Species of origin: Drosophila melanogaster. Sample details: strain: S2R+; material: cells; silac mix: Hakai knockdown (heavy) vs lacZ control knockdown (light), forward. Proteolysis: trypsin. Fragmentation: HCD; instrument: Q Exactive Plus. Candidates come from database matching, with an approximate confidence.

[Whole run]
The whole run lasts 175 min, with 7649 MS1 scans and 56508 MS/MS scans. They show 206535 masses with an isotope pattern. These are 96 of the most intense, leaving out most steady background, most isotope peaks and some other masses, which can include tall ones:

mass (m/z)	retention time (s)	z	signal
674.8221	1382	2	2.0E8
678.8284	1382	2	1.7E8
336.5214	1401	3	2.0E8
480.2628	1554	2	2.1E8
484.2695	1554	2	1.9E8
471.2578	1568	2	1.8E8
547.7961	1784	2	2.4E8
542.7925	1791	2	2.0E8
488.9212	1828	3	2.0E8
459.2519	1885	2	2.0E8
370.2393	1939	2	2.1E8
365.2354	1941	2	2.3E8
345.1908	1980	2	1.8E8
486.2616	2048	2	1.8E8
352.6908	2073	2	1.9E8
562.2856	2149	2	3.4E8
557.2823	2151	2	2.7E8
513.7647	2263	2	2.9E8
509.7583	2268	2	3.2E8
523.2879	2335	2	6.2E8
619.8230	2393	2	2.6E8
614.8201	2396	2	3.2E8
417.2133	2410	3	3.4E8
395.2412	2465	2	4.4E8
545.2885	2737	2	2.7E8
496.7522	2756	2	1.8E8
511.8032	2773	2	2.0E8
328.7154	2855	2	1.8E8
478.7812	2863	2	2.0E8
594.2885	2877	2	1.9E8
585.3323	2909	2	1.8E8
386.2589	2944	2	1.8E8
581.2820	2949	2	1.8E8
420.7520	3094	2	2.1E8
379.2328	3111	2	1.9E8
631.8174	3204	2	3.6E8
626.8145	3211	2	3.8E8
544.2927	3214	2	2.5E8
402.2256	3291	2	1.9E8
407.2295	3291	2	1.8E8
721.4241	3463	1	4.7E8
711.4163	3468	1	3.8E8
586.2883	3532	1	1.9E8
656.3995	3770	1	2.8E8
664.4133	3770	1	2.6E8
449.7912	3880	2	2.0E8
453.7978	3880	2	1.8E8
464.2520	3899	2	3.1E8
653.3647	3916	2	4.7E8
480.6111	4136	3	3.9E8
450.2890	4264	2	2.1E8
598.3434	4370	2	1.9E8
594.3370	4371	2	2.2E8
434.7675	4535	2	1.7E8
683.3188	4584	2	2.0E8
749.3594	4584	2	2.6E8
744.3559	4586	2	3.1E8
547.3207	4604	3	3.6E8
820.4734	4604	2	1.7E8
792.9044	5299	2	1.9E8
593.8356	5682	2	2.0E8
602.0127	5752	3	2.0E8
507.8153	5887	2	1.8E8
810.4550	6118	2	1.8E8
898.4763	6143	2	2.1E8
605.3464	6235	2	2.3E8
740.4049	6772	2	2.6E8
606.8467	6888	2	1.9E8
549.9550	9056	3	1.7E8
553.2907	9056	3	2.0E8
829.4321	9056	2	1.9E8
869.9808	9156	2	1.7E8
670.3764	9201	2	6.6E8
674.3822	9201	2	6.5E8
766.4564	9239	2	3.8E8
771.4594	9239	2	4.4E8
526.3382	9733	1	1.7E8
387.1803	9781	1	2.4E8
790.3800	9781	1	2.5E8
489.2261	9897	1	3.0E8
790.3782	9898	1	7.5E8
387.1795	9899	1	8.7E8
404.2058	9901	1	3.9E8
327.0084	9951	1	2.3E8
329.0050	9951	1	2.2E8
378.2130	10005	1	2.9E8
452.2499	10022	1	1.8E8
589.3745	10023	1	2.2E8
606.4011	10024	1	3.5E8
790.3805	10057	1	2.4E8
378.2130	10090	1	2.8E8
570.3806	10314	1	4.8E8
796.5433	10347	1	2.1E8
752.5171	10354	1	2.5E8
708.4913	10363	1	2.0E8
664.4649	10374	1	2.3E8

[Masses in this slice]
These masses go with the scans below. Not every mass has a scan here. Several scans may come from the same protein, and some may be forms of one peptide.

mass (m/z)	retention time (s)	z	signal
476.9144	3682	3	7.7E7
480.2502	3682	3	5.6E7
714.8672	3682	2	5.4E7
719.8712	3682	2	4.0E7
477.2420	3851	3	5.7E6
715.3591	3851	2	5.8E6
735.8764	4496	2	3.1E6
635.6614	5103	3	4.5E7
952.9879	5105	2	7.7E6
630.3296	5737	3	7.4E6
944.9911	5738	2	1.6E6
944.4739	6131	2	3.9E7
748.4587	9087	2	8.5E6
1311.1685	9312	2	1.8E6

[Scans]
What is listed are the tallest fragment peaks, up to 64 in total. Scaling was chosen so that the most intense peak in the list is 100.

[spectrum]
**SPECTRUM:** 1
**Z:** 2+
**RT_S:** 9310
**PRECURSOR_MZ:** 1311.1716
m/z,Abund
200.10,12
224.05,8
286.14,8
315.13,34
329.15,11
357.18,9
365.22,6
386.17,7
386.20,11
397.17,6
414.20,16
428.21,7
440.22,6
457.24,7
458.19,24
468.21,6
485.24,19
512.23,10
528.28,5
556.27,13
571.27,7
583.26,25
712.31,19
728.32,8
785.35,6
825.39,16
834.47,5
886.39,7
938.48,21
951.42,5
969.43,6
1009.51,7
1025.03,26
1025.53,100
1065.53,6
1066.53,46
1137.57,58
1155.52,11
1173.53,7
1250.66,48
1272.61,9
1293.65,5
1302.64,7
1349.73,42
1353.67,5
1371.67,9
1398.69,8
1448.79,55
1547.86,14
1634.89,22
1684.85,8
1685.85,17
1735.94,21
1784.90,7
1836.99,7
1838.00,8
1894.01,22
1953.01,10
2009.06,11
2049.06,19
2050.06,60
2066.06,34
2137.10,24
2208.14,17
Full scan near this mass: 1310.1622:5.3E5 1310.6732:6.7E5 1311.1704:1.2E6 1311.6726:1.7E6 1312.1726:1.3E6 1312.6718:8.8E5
Hits:
* AQDVAAGDGTTSVVVIAGALLEAC(+125.05)EK(+8.01) (near certain)
Source protein: T-complex protein 1 subunit delta (CCT4, Q9VK69)
Fragment annotation:
- b2, 200.10
- int. DVA, 286.14
- b3, 315.13
- int. DVAA, 357.18
- a4, 386.20
- b4-NH3, 397.17
- b4, 414.20
- a5, 457.24
- b5-NH3, 468.21
- b5, 485.24
- y3, 512.23
- a6, 528.28
- b6, 556.27
- y4, 583.26
- y5, 712.31
- b8, 728.32
- b9, 785.35
- y6, 825.39
- b10, 886.39
- y7, 938.48
- b11-H2O, 969.43
- y8, 1009.51
- y9, 1066.53
- y10, 1137.57
- b13-H2O, 1155.52
- b13, 1173.53
- y11, 1250.66
- b14, 1272.61
- y12, 1349.73
- b15-H2O, 1353.67
- b15, 1371.67
- y13, 1448.79
- y14, 1547.86
- y15, 1634.89
- y16, 1735.94
- y17, 1836.99
- y17 13C, 1838.00
- y18, 1894.01
- y19, 2009.06
- y20, 2066.06
- y21, 2137.10
- y22, 2208.14

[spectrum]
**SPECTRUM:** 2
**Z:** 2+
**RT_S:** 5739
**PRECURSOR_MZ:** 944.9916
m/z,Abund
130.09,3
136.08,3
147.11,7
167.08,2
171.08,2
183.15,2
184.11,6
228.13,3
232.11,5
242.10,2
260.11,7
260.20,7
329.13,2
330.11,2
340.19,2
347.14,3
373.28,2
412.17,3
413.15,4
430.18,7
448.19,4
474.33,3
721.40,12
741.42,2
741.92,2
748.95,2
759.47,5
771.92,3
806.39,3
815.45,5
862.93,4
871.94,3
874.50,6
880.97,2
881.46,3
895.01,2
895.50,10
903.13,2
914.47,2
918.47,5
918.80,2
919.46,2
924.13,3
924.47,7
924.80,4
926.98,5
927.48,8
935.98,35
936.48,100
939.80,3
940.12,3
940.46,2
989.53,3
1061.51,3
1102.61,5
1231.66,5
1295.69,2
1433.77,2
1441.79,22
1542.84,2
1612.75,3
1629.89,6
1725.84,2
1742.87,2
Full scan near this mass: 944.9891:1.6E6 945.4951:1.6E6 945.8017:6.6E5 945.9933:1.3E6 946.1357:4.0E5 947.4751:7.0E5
Hits:
* QMSTPIELDDRETLIK (near certain)
Source protein: T-complex protein 1 subunit delta (CCT4, Q9VK69)
Fragment annotation:
- y1-NH3, 130.09
- y1, 147.11
- a2, 232.11
- b2-H2O, 242.10
- b2, 260.11
- y2, 260.20
- b3-H2O, 329.13
- b3-NH3, 330.11
- int. PIE, 340.19
- b3, 347.14
- y3, 373.28
- b4-H2O, 430.18
- b4, 448.19
- y4, 474.33
- y12^2+, 721.40
- y6, 759.47
- y13^2+, 771.92
- b14-H2O^2+, 806.39
- y14^2+, 815.45
- b15-H2O^2+, 862.93
- b15^2+, 871.94
- y7, 874.50
- y15^2+, 880.97
- y15^2+ 13C, 881.46
- precursor-H2O^2+, 935.98
- precursor-NH3^2+, 936.48
- y8, 989.53
- y9, 1102.61
- y10, 1231.66
- y12, 1441.79
- y13, 1542.84
- b14-NH3, 1612.75
- b15-NH3, 1725.84
- b15, 1742.87

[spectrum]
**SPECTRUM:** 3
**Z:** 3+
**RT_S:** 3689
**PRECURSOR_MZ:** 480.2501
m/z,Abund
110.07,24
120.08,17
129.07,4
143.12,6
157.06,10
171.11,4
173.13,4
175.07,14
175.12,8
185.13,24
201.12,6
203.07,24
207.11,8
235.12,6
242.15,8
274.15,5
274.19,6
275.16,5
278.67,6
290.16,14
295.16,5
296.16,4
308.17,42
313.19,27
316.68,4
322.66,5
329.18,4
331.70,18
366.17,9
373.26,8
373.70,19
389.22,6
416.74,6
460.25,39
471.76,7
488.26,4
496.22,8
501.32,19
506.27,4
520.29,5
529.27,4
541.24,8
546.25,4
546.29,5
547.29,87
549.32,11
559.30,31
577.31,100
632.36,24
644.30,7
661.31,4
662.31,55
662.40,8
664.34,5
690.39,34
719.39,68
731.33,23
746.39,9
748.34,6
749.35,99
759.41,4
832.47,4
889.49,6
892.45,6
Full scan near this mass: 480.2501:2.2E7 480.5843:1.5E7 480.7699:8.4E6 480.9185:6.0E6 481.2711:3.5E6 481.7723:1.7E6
Hits:
* GLHPTAISDSFQR(+10.01) (near certain)
Source protein: T-complex protein 1 subunit delta (CCT4, Q9VK69)
Fragment annotation:
- Imm-H, 110.07
- Imm-F, 120.08
- a2, 143.12
- b2, 171.11
- int. IS-CO, 173.13
- int. SD-CO, 175.07
- y1, 185.13
- int. IS, 201.12
- int. SD, 203.07
- int. HP, 235.12
- y4^2+, 274.15
- b3-H2O, 290.16
- y2-NH3, 296.16
- b3, 308.17
- y2, 313.19
- y5-H2O^2+, 322.66
- y6-H2O^2+, 366.17
- b8^2+, 389.22
- y3, 460.25
- b5-H2O, 488.26
- b5, 506.27
- y4-H2O, 529.27
- y4, 547.29
- a6, 549.32
- b6-H2O, 559.30
- b6, 577.31
- y5-H2O, 644.30
- y5, 662.31
- a7, 662.40
- b7, 690.39
- y6-H2O, 731.33
- y6, 749.35
- b8-H2O, 759.41
- b9, 892.45

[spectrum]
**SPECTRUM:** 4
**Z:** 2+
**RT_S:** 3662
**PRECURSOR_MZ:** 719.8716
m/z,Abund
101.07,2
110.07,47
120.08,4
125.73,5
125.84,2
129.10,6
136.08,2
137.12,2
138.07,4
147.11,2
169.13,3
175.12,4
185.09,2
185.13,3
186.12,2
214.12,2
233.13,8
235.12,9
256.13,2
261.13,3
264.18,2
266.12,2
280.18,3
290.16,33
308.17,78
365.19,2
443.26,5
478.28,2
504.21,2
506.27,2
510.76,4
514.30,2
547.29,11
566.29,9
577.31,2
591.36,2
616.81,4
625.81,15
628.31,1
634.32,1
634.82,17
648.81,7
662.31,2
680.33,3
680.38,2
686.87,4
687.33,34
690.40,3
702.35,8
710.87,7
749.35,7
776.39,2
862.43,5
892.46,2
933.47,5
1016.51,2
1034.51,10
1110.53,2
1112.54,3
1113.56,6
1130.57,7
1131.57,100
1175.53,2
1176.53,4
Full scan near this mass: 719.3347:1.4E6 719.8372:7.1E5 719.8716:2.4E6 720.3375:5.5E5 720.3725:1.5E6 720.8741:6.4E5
Same neutral mass as scan 3, at another charge and at about the same time. The peaks in common include scan 3's b5, b6, b7, b9, y1, y4, y5 and y6.
Hits:
* GLHPTAISDSFQR(+10.01) (near certain)
Source protein: T-complex protein 1 subunit delta (CCT4, Q9VK69)
Fragment annotation:
- Imm-Q, 101.07
- Imm-H, 110.07
- Imm-F, 120.08
- y1, 185.13
- int. HP, 235.12
- a3, 280.18
- b3-H2O, 290.16
- b3, 308.17
- a5, 478.28
- b5, 506.27
- y4, 547.29
- y10^2+, 566.29
- b6, 577.31
- y11-H2O^2+, 625.81
- y11^2+, 634.82
- y5, 662.31
- b7, 690.40
- precursor-H2O^2+, 710.87
- y6, 749.35
- y7, 862.43
- b9, 892.46
- y8, 933.47
- y9-H2O, 1016.51
- y9, 1034.51
- y10-H2O, 1113.56
- y10, 1131.57

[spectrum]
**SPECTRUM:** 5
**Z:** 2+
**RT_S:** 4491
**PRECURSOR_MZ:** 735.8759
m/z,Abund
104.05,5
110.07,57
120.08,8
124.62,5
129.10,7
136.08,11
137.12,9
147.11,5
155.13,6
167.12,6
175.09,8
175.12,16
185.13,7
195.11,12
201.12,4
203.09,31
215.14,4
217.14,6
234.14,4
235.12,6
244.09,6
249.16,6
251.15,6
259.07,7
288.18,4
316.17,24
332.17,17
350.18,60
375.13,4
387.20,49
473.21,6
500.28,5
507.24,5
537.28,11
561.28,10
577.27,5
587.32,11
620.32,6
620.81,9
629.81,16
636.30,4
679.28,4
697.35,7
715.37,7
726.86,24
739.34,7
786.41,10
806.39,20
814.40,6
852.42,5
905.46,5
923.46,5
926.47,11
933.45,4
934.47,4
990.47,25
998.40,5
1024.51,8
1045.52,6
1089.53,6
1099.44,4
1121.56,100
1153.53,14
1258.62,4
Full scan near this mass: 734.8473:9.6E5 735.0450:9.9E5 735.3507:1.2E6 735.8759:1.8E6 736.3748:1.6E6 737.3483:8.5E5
Hits:
* (+42.01)-GLHPTAISDSFQR (toss-up)
Source protein: T-complex protein 1 subunit delta (CCT4, Q9VK69), if the peptide is right
Fragment annotation:
- Imm-H, 110.07
- Imm-F, 120.08
- y1, 175.12
- a2, 185.13
- b2-H2O, 195.11
- int. IS, 201.12
- int. HP, 235.12
- int. LH, 251.15
- b3-H2O, 332.17
- b3, 350.18
- y4, 537.28
- y10^2+, 561.28
- y11-H2O^2+, 620.81
- y11^2+, 629.81
- precursor-H2O^2+, 726.86
- y6, 739.34
- y7, 852.42
- y8, 923.46
- b9, 934.47
- y9, 1024.51
- y10, 1121.56
- y11, 1258.62

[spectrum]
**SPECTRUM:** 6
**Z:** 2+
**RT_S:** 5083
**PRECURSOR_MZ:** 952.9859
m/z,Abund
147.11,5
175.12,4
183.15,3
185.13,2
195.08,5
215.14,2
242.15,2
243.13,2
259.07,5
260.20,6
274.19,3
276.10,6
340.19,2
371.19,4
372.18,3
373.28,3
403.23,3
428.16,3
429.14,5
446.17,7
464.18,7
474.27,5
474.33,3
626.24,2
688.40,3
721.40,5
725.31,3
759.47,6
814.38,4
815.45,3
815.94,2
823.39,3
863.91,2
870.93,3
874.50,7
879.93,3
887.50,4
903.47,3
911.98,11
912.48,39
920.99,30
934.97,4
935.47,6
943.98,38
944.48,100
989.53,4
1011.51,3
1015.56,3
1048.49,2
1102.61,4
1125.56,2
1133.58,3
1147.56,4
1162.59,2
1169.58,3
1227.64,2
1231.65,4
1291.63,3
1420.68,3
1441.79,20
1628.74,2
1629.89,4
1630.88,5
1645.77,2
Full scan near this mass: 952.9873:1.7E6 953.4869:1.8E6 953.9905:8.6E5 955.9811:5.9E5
Relative to scan 2, this peptide measures about 15.99 Da heavier. Recurring here: scan 2's y4, y6, y7, y8, y9, y10, y12 and y12^2+. Moved by the same mass, divided by the ion's charge: that scan's b2 to 276.10, b4 to 464.18, b15^2+ to 879.93.
Hits:
* QM(+15.99)STPIELDDRETLIK (near certain)
Source protein: T-complex protein 1 subunit delta (CCT4, Q9VK69)
Fragment annotation:
- y1, 147.11
- int. TL, 215.14
- int. IE, 243.13
- b2-NH3, 259.07
- y2, 260.20
- b2, 276.10
- int. PIE, 340.19
- y3, 373.28
- b4-H2O, 446.17
- b4, 464.18
- y4, 474.33
- y12^2+, 721.40
- y6, 759.47
- b14-H2O^2+, 814.38
- b14^2+, 823.39
- b15-H2O^2+, 870.93
- y7, 874.50
- b15^2+, 879.93
- precursor-CH4SO^2+, 920.99
- precursor-H2O^2+, 943.98
- precursor-NH3^2+, 944.48
- y8, 989.53
- y9, 1102.61
- y10, 1231.65
- y12, 1441.79
- b14-NH3, 1628.74
- b14, 1645.77

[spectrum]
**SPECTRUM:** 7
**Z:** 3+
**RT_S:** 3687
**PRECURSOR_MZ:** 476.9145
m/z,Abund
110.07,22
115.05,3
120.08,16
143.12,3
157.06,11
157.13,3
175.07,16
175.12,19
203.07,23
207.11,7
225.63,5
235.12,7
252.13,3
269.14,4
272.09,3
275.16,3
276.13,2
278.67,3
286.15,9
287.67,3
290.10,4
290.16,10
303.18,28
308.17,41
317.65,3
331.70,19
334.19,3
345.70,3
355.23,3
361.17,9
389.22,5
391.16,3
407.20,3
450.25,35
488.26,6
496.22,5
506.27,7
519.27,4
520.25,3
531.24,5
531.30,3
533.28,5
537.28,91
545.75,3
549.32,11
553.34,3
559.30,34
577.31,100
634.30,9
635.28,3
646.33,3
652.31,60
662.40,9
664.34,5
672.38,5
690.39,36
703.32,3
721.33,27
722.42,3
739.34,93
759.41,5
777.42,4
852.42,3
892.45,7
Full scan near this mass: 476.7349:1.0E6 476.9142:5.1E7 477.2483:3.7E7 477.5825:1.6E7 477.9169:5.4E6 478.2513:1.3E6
Relative to scan 3, this peptide measures about 10.01 Da lighter. The peaks in common include that scan's b3, b5, b6, b7, b8^2+ and b9. Shifted by that mass, divided by the ion's charge: that scan's y1 to 175.12, y2 to 303.18, y3 to 450.25, y4 to 537.28, y4^2+ to 269.14.
Hits:
* GLHPTAISDSFQR (near certain)
Source protein: T-complex protein 1 subunit delta (CCT4, Q9VK69)
Fragment annotation:
- Imm-H, 110.07
- Imm-F, 120.08
- a2, 143.12
- int. SD-CO, 175.07
- y1, 175.12
- int. SD, 203.07
- y3^2+, 225.63
- int. HP, 235.12
- y4^2+, 269.14
- int. SDS-H2O, 272.09
- int. FQ, 276.13
- y2-NH3, 286.15
- int. SDS, 290.10
- b3-H2O, 290.16
- y2, 303.18
- b3, 308.17
- y5-H2O^2+, 317.65
- b7^2+, 345.70
- y6-H2O^2+, 361.17
- b8^2+, 389.22
- int. HPTA, 407.20
- y3, 450.25
- b5-H2O, 488.26
- b5, 506.27
- y4-H2O, 519.27
- y4-NH3, 520.25
- y4, 537.28
- a6, 549.32
- b6-H2O, 559.30
- b6, 577.31
- y5-H2O, 634.30
- y5-NH3, 635.28
- y5, 652.31
- a7, 662.40
- b7-H2O, 672.38
- b7, 690.39
- y6-H2O, 721.33
- y6, 739.34
- b8-H2O, 759.41
- b8, 777.42
- y7, 852.42
- b9, 892.45

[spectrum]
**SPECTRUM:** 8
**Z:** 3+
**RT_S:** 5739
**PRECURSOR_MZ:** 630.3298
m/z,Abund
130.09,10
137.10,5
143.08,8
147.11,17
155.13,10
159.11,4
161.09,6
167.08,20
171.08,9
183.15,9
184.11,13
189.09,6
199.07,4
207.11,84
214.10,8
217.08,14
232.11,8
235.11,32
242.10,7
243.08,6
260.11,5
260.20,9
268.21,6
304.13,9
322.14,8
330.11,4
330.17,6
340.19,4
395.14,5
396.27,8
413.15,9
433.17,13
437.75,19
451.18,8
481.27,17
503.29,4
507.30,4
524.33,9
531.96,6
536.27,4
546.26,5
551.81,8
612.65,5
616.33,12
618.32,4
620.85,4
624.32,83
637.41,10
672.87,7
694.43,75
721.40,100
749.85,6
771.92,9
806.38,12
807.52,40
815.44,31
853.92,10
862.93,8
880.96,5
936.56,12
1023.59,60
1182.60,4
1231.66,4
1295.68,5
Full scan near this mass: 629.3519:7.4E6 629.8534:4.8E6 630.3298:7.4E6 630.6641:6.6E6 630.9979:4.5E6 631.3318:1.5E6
Same neutral mass as scan 2, in a different charge state and at about the same time. Recurring here: that scan's b2, y1, y2, y10, y12^2+, y13^2+, y14^2+ and y15^2+.
Hits:
* QMSTPIELDDRETLIK (near certain)
Source protein: T-complex protein 1 subunit delta (CCT4, Q9VK69)
Fragment annotation:
- y1-NH3, 130.09
- y1, 147.11
- a2, 232.11
- b2-H2O, 242.10
- b2-NH3, 243.08
- b2, 260.11
- y2, 260.20
- b3-NH3, 330.11
- int. PIE, 340.19
- y7^2+, 437.75
- y9^2+, 551.81
- y10^2+, 616.33
- precursor-H2O^3+, 624.32
- y11^2+, 672.87
- y12^2+, 721.40
- b13-H2O^2+, 749.85
- y13^2+, 771.92
- b14-H2O^2+, 806.38
- y14^2+, 815.44
- b15-H2O^2+, 862.93
- y15^2+, 880.96
- y10, 1231.66

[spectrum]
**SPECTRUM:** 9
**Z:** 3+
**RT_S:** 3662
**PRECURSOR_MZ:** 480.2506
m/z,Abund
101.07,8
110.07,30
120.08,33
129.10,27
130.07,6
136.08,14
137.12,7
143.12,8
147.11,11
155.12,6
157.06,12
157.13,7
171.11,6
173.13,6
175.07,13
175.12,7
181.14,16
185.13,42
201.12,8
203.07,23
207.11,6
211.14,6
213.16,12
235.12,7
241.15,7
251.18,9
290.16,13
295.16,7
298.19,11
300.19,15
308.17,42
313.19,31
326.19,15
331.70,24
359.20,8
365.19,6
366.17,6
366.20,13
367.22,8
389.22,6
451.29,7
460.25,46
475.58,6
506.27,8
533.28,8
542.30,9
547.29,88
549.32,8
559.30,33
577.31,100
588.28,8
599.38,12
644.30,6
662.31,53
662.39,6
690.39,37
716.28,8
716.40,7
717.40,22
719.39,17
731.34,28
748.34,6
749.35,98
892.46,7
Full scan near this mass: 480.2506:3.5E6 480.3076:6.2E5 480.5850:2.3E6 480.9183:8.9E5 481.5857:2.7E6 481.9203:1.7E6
The same neutral mass as scan 4, in a different charge state and at about the same time. Shared peaks include scan 4's b5, b6, b7, b9, y1, y4, y5 and y6.
Hits:
* GLHPTAISDSFQR(+10.01) (near certain)
Source protein: T-complex protein 1 subunit delta (CCT4, Q9VK69)
Fragment annotation:
- Imm-Q, 101.07
- Imm-H, 110.07
- Imm-F, 120.08
- a2, 143.12
- b2, 171.11
- int. IS-CO, 173.13
- int. SD-CO, 175.07
- y1, 185.13
- int. IS, 201.12
- int. SD, 203.07
- int. HP, 235.12
- b3-H2O, 290.16
- b3, 308.17
- y2, 313.19
- y6-H2O^2+, 366.17
- b8^2+, 389.22
- y3, 460.25
- b5, 506.27
- y4, 547.29
- a6, 549.32
- b6-H2O, 559.30
- b6, 577.31
- y5-H2O, 644.30
- y5, 662.31
- b7, 690.39
- y6-H2O, 731.34
- y6, 749.35
- b9, 892.46

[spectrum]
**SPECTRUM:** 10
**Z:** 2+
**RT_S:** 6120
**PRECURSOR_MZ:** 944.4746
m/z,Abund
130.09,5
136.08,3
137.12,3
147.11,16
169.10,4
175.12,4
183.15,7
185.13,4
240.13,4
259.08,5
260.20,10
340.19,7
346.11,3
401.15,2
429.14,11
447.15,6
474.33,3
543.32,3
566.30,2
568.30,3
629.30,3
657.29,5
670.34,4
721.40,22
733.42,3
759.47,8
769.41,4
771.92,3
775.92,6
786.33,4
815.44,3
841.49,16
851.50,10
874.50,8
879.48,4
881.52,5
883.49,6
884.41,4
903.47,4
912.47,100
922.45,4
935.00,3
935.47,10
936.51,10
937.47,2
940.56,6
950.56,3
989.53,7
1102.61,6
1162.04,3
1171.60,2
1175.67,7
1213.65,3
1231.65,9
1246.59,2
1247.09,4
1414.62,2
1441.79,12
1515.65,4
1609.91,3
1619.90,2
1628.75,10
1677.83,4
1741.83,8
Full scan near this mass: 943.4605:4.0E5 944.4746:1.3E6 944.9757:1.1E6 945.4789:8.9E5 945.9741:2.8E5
Relative to scan 6, this peptide measures about 17.02 Da lighter. Recurring here: that scan's y4, y6, y7, y8, y9, y10, y12 and y12^2+. Shifted by that mass: that scan's b2 to 259.08, b4 to 447.15, b14 to 1628.75.
Hits:
* (-17.03)-QM(+15.99)STPIELDDRETLIK (near certain)
Source protein: T-complex protein 1 subunit delta (CCT4, Q9VK69)
Fragment annotation:
- y1-NH3, 130.09
- y1, 147.11
- b2, 259.08
- y2, 260.20
- int. PIE, 340.19
- b3, 346.11
- b4-H2O, 429.14
- b4, 447.15
- y4, 474.33
- int. PIELD, 568.30
- a6, 629.30
- b6, 657.29
- y12^2+, 721.40
- y6, 759.47
- y13^2+, 771.92
- b7, 786.33
- y14^2+, 815.44
- y7, 874.50
- precursor-CH4SO^2+, 912.47
- precursor-H2O^2+, 935.47
- y8, 989.53
- y9, 1102.61
- y10-H2O, 1213.65
- y10, 1231.65
- b12, 1414.62
- y12, 1441.79
- b13, 1515.65
- b14, 1628.75
- b15-CH4SO, 1677.83
- b15, 1741.83

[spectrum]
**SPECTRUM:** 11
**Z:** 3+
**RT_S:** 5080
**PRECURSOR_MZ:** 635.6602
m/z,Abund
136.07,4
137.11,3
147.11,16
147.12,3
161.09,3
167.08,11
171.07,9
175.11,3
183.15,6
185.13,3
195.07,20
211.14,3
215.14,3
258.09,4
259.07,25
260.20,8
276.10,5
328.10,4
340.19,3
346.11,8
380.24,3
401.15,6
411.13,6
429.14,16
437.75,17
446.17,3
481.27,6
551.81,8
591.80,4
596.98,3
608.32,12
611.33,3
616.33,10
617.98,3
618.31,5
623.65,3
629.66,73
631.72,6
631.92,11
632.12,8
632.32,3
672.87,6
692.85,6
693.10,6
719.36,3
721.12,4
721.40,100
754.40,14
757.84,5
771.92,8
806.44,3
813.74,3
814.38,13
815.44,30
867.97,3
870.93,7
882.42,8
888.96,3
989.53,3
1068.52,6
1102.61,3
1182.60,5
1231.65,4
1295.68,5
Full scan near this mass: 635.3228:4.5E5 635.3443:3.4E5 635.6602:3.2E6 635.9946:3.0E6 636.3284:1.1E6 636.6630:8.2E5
Same neutral mass as scan 6, at another charge and at about the same time. Recurring here: scan 6's b2, y1, y2, y8, y9, y10 and y12^2+.
Hits:
* QM(+15.99)STPIELDDRETLIK (near certain)
Source protein: T-complex protein 1 subunit delta (CCT4, Q9VK69)
Fragment annotation:
- y1, 147.11
- int. PI-CO, 183.15
- int. PI, 211.14
- int. TL, 215.14
- b2-H2O, 258.09
- b2-NH3, 259.07
- y2, 260.20
- b2, 276.10
- int. PIE, 340.19
- b3-NH3, 346.11
- y6^2+, 380.24
- y7^2+, 437.75
- b4-H2O, 446.17
- y9^2+, 551.81
- y10^2+, 616.33
- precursor-H2O^3+, 629.66
- y11^2+, 672.87
- y12^2+, 721.40
- b13-H2O^2+, 757.84
- y13^2+, 771.92
- y14-H2O^2+, 806.44
- b14-H2O^2+, 814.38
- y14^2+, 815.44
- b15-H2O^2+, 870.93
- y15^2+, 888.96
- y8, 989.53
- y9, 1102.61
- y10, 1231.65

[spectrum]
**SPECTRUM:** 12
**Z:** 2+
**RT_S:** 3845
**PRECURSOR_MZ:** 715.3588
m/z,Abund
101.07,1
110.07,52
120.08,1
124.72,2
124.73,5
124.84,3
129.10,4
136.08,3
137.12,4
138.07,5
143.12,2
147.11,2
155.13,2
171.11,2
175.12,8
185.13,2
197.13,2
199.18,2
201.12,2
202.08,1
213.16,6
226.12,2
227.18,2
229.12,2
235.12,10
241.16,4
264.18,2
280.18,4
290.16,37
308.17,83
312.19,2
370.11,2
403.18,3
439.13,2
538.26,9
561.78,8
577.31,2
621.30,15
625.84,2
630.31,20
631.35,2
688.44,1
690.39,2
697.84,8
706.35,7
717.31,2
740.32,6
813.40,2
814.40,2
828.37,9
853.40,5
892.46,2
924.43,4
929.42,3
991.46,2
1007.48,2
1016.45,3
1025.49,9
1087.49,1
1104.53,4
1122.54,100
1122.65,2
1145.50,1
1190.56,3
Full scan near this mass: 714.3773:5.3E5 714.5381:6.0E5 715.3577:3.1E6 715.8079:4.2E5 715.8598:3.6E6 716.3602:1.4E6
Compared with scan 7, this peptide measures about 0.98 Da heavier. Recurring here: scan 7's b3, b6, b7, b9 and y1. Shifted by that mass: that scan's y4 to 538.26, y6 to 740.32, y7 to 853.40.
Hits:
* GLHPTAISDSFQ(+0.98)R (very likely)
Source protein: T-complex protein 1 subunit delta (CCT4, Q9VK69)
Fragment annotation:
- Imm-H, 110.07
- Imm-F, 120.08
- a2, 143.12
- b2, 171.11
- y1, 175.12
- int. AI, 185.13
- int. IS, 201.12
- int. HP, 235.12
- a3, 280.18
- b3-H2O, 290.16
- b3, 308.17
- y4, 538.26
- y10^2+, 561.78
- b6, 577.31
- y11-H2O^2+, 621.30
- y11^2+, 630.31
- b7, 690.39
- precursor-H2O^2+, 706.35
- y6, 740.32
- y7, 853.40
- b9, 892.46
- y9-H2O, 1007.48
- y9, 1025.49
- y10-H2O, 1104.53
- y10, 1122.54

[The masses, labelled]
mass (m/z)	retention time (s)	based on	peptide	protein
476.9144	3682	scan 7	GLHPTAISDSFQR	CCT4
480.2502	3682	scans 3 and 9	GLHPTAISDSFQR(+10.01)	CCT4
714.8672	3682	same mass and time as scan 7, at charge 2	GLHPTAISDSFQR	CCT4
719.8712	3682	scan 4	GLHPTAISDSFQR(+10.01)	CCT4
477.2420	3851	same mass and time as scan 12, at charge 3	GLHPTAISDSFQ(+0.98)R	CCT4
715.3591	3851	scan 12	GLHPTAISDSFQ(+0.98)R	CCT4
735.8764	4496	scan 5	(+42.01)-GLHPTAISDSFQR (uncertain)	CCT4, if the peptide is right
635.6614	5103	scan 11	QM(+15.99)STPIELDDRETLIK	CCT4
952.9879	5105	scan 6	QM(+15.99)STPIELDDRETLIK	CCT4
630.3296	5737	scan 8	QMSTPIELDDRETLIK	CCT4
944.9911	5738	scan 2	QMSTPIELDDRETLIK	CCT4
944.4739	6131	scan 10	(-17.03)-QM(+15.99)STPIELDDRETLIK	CCT4
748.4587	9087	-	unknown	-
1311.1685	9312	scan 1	AQDVAAGDGTTSVVVIAGALLEAC(+125.05)EK(+8.01)	CCT4

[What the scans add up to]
- Scans 1, 2, 3, 4, 6, 7, 8, 9, 10, 11 and 12: 3 peptides of T-complex protein 1 subunit delta (CCT4, Q9VK69). These scans cover residues 90-115, 120-132 and 143-158 of its 533 residues. Scan 5 may belong here too.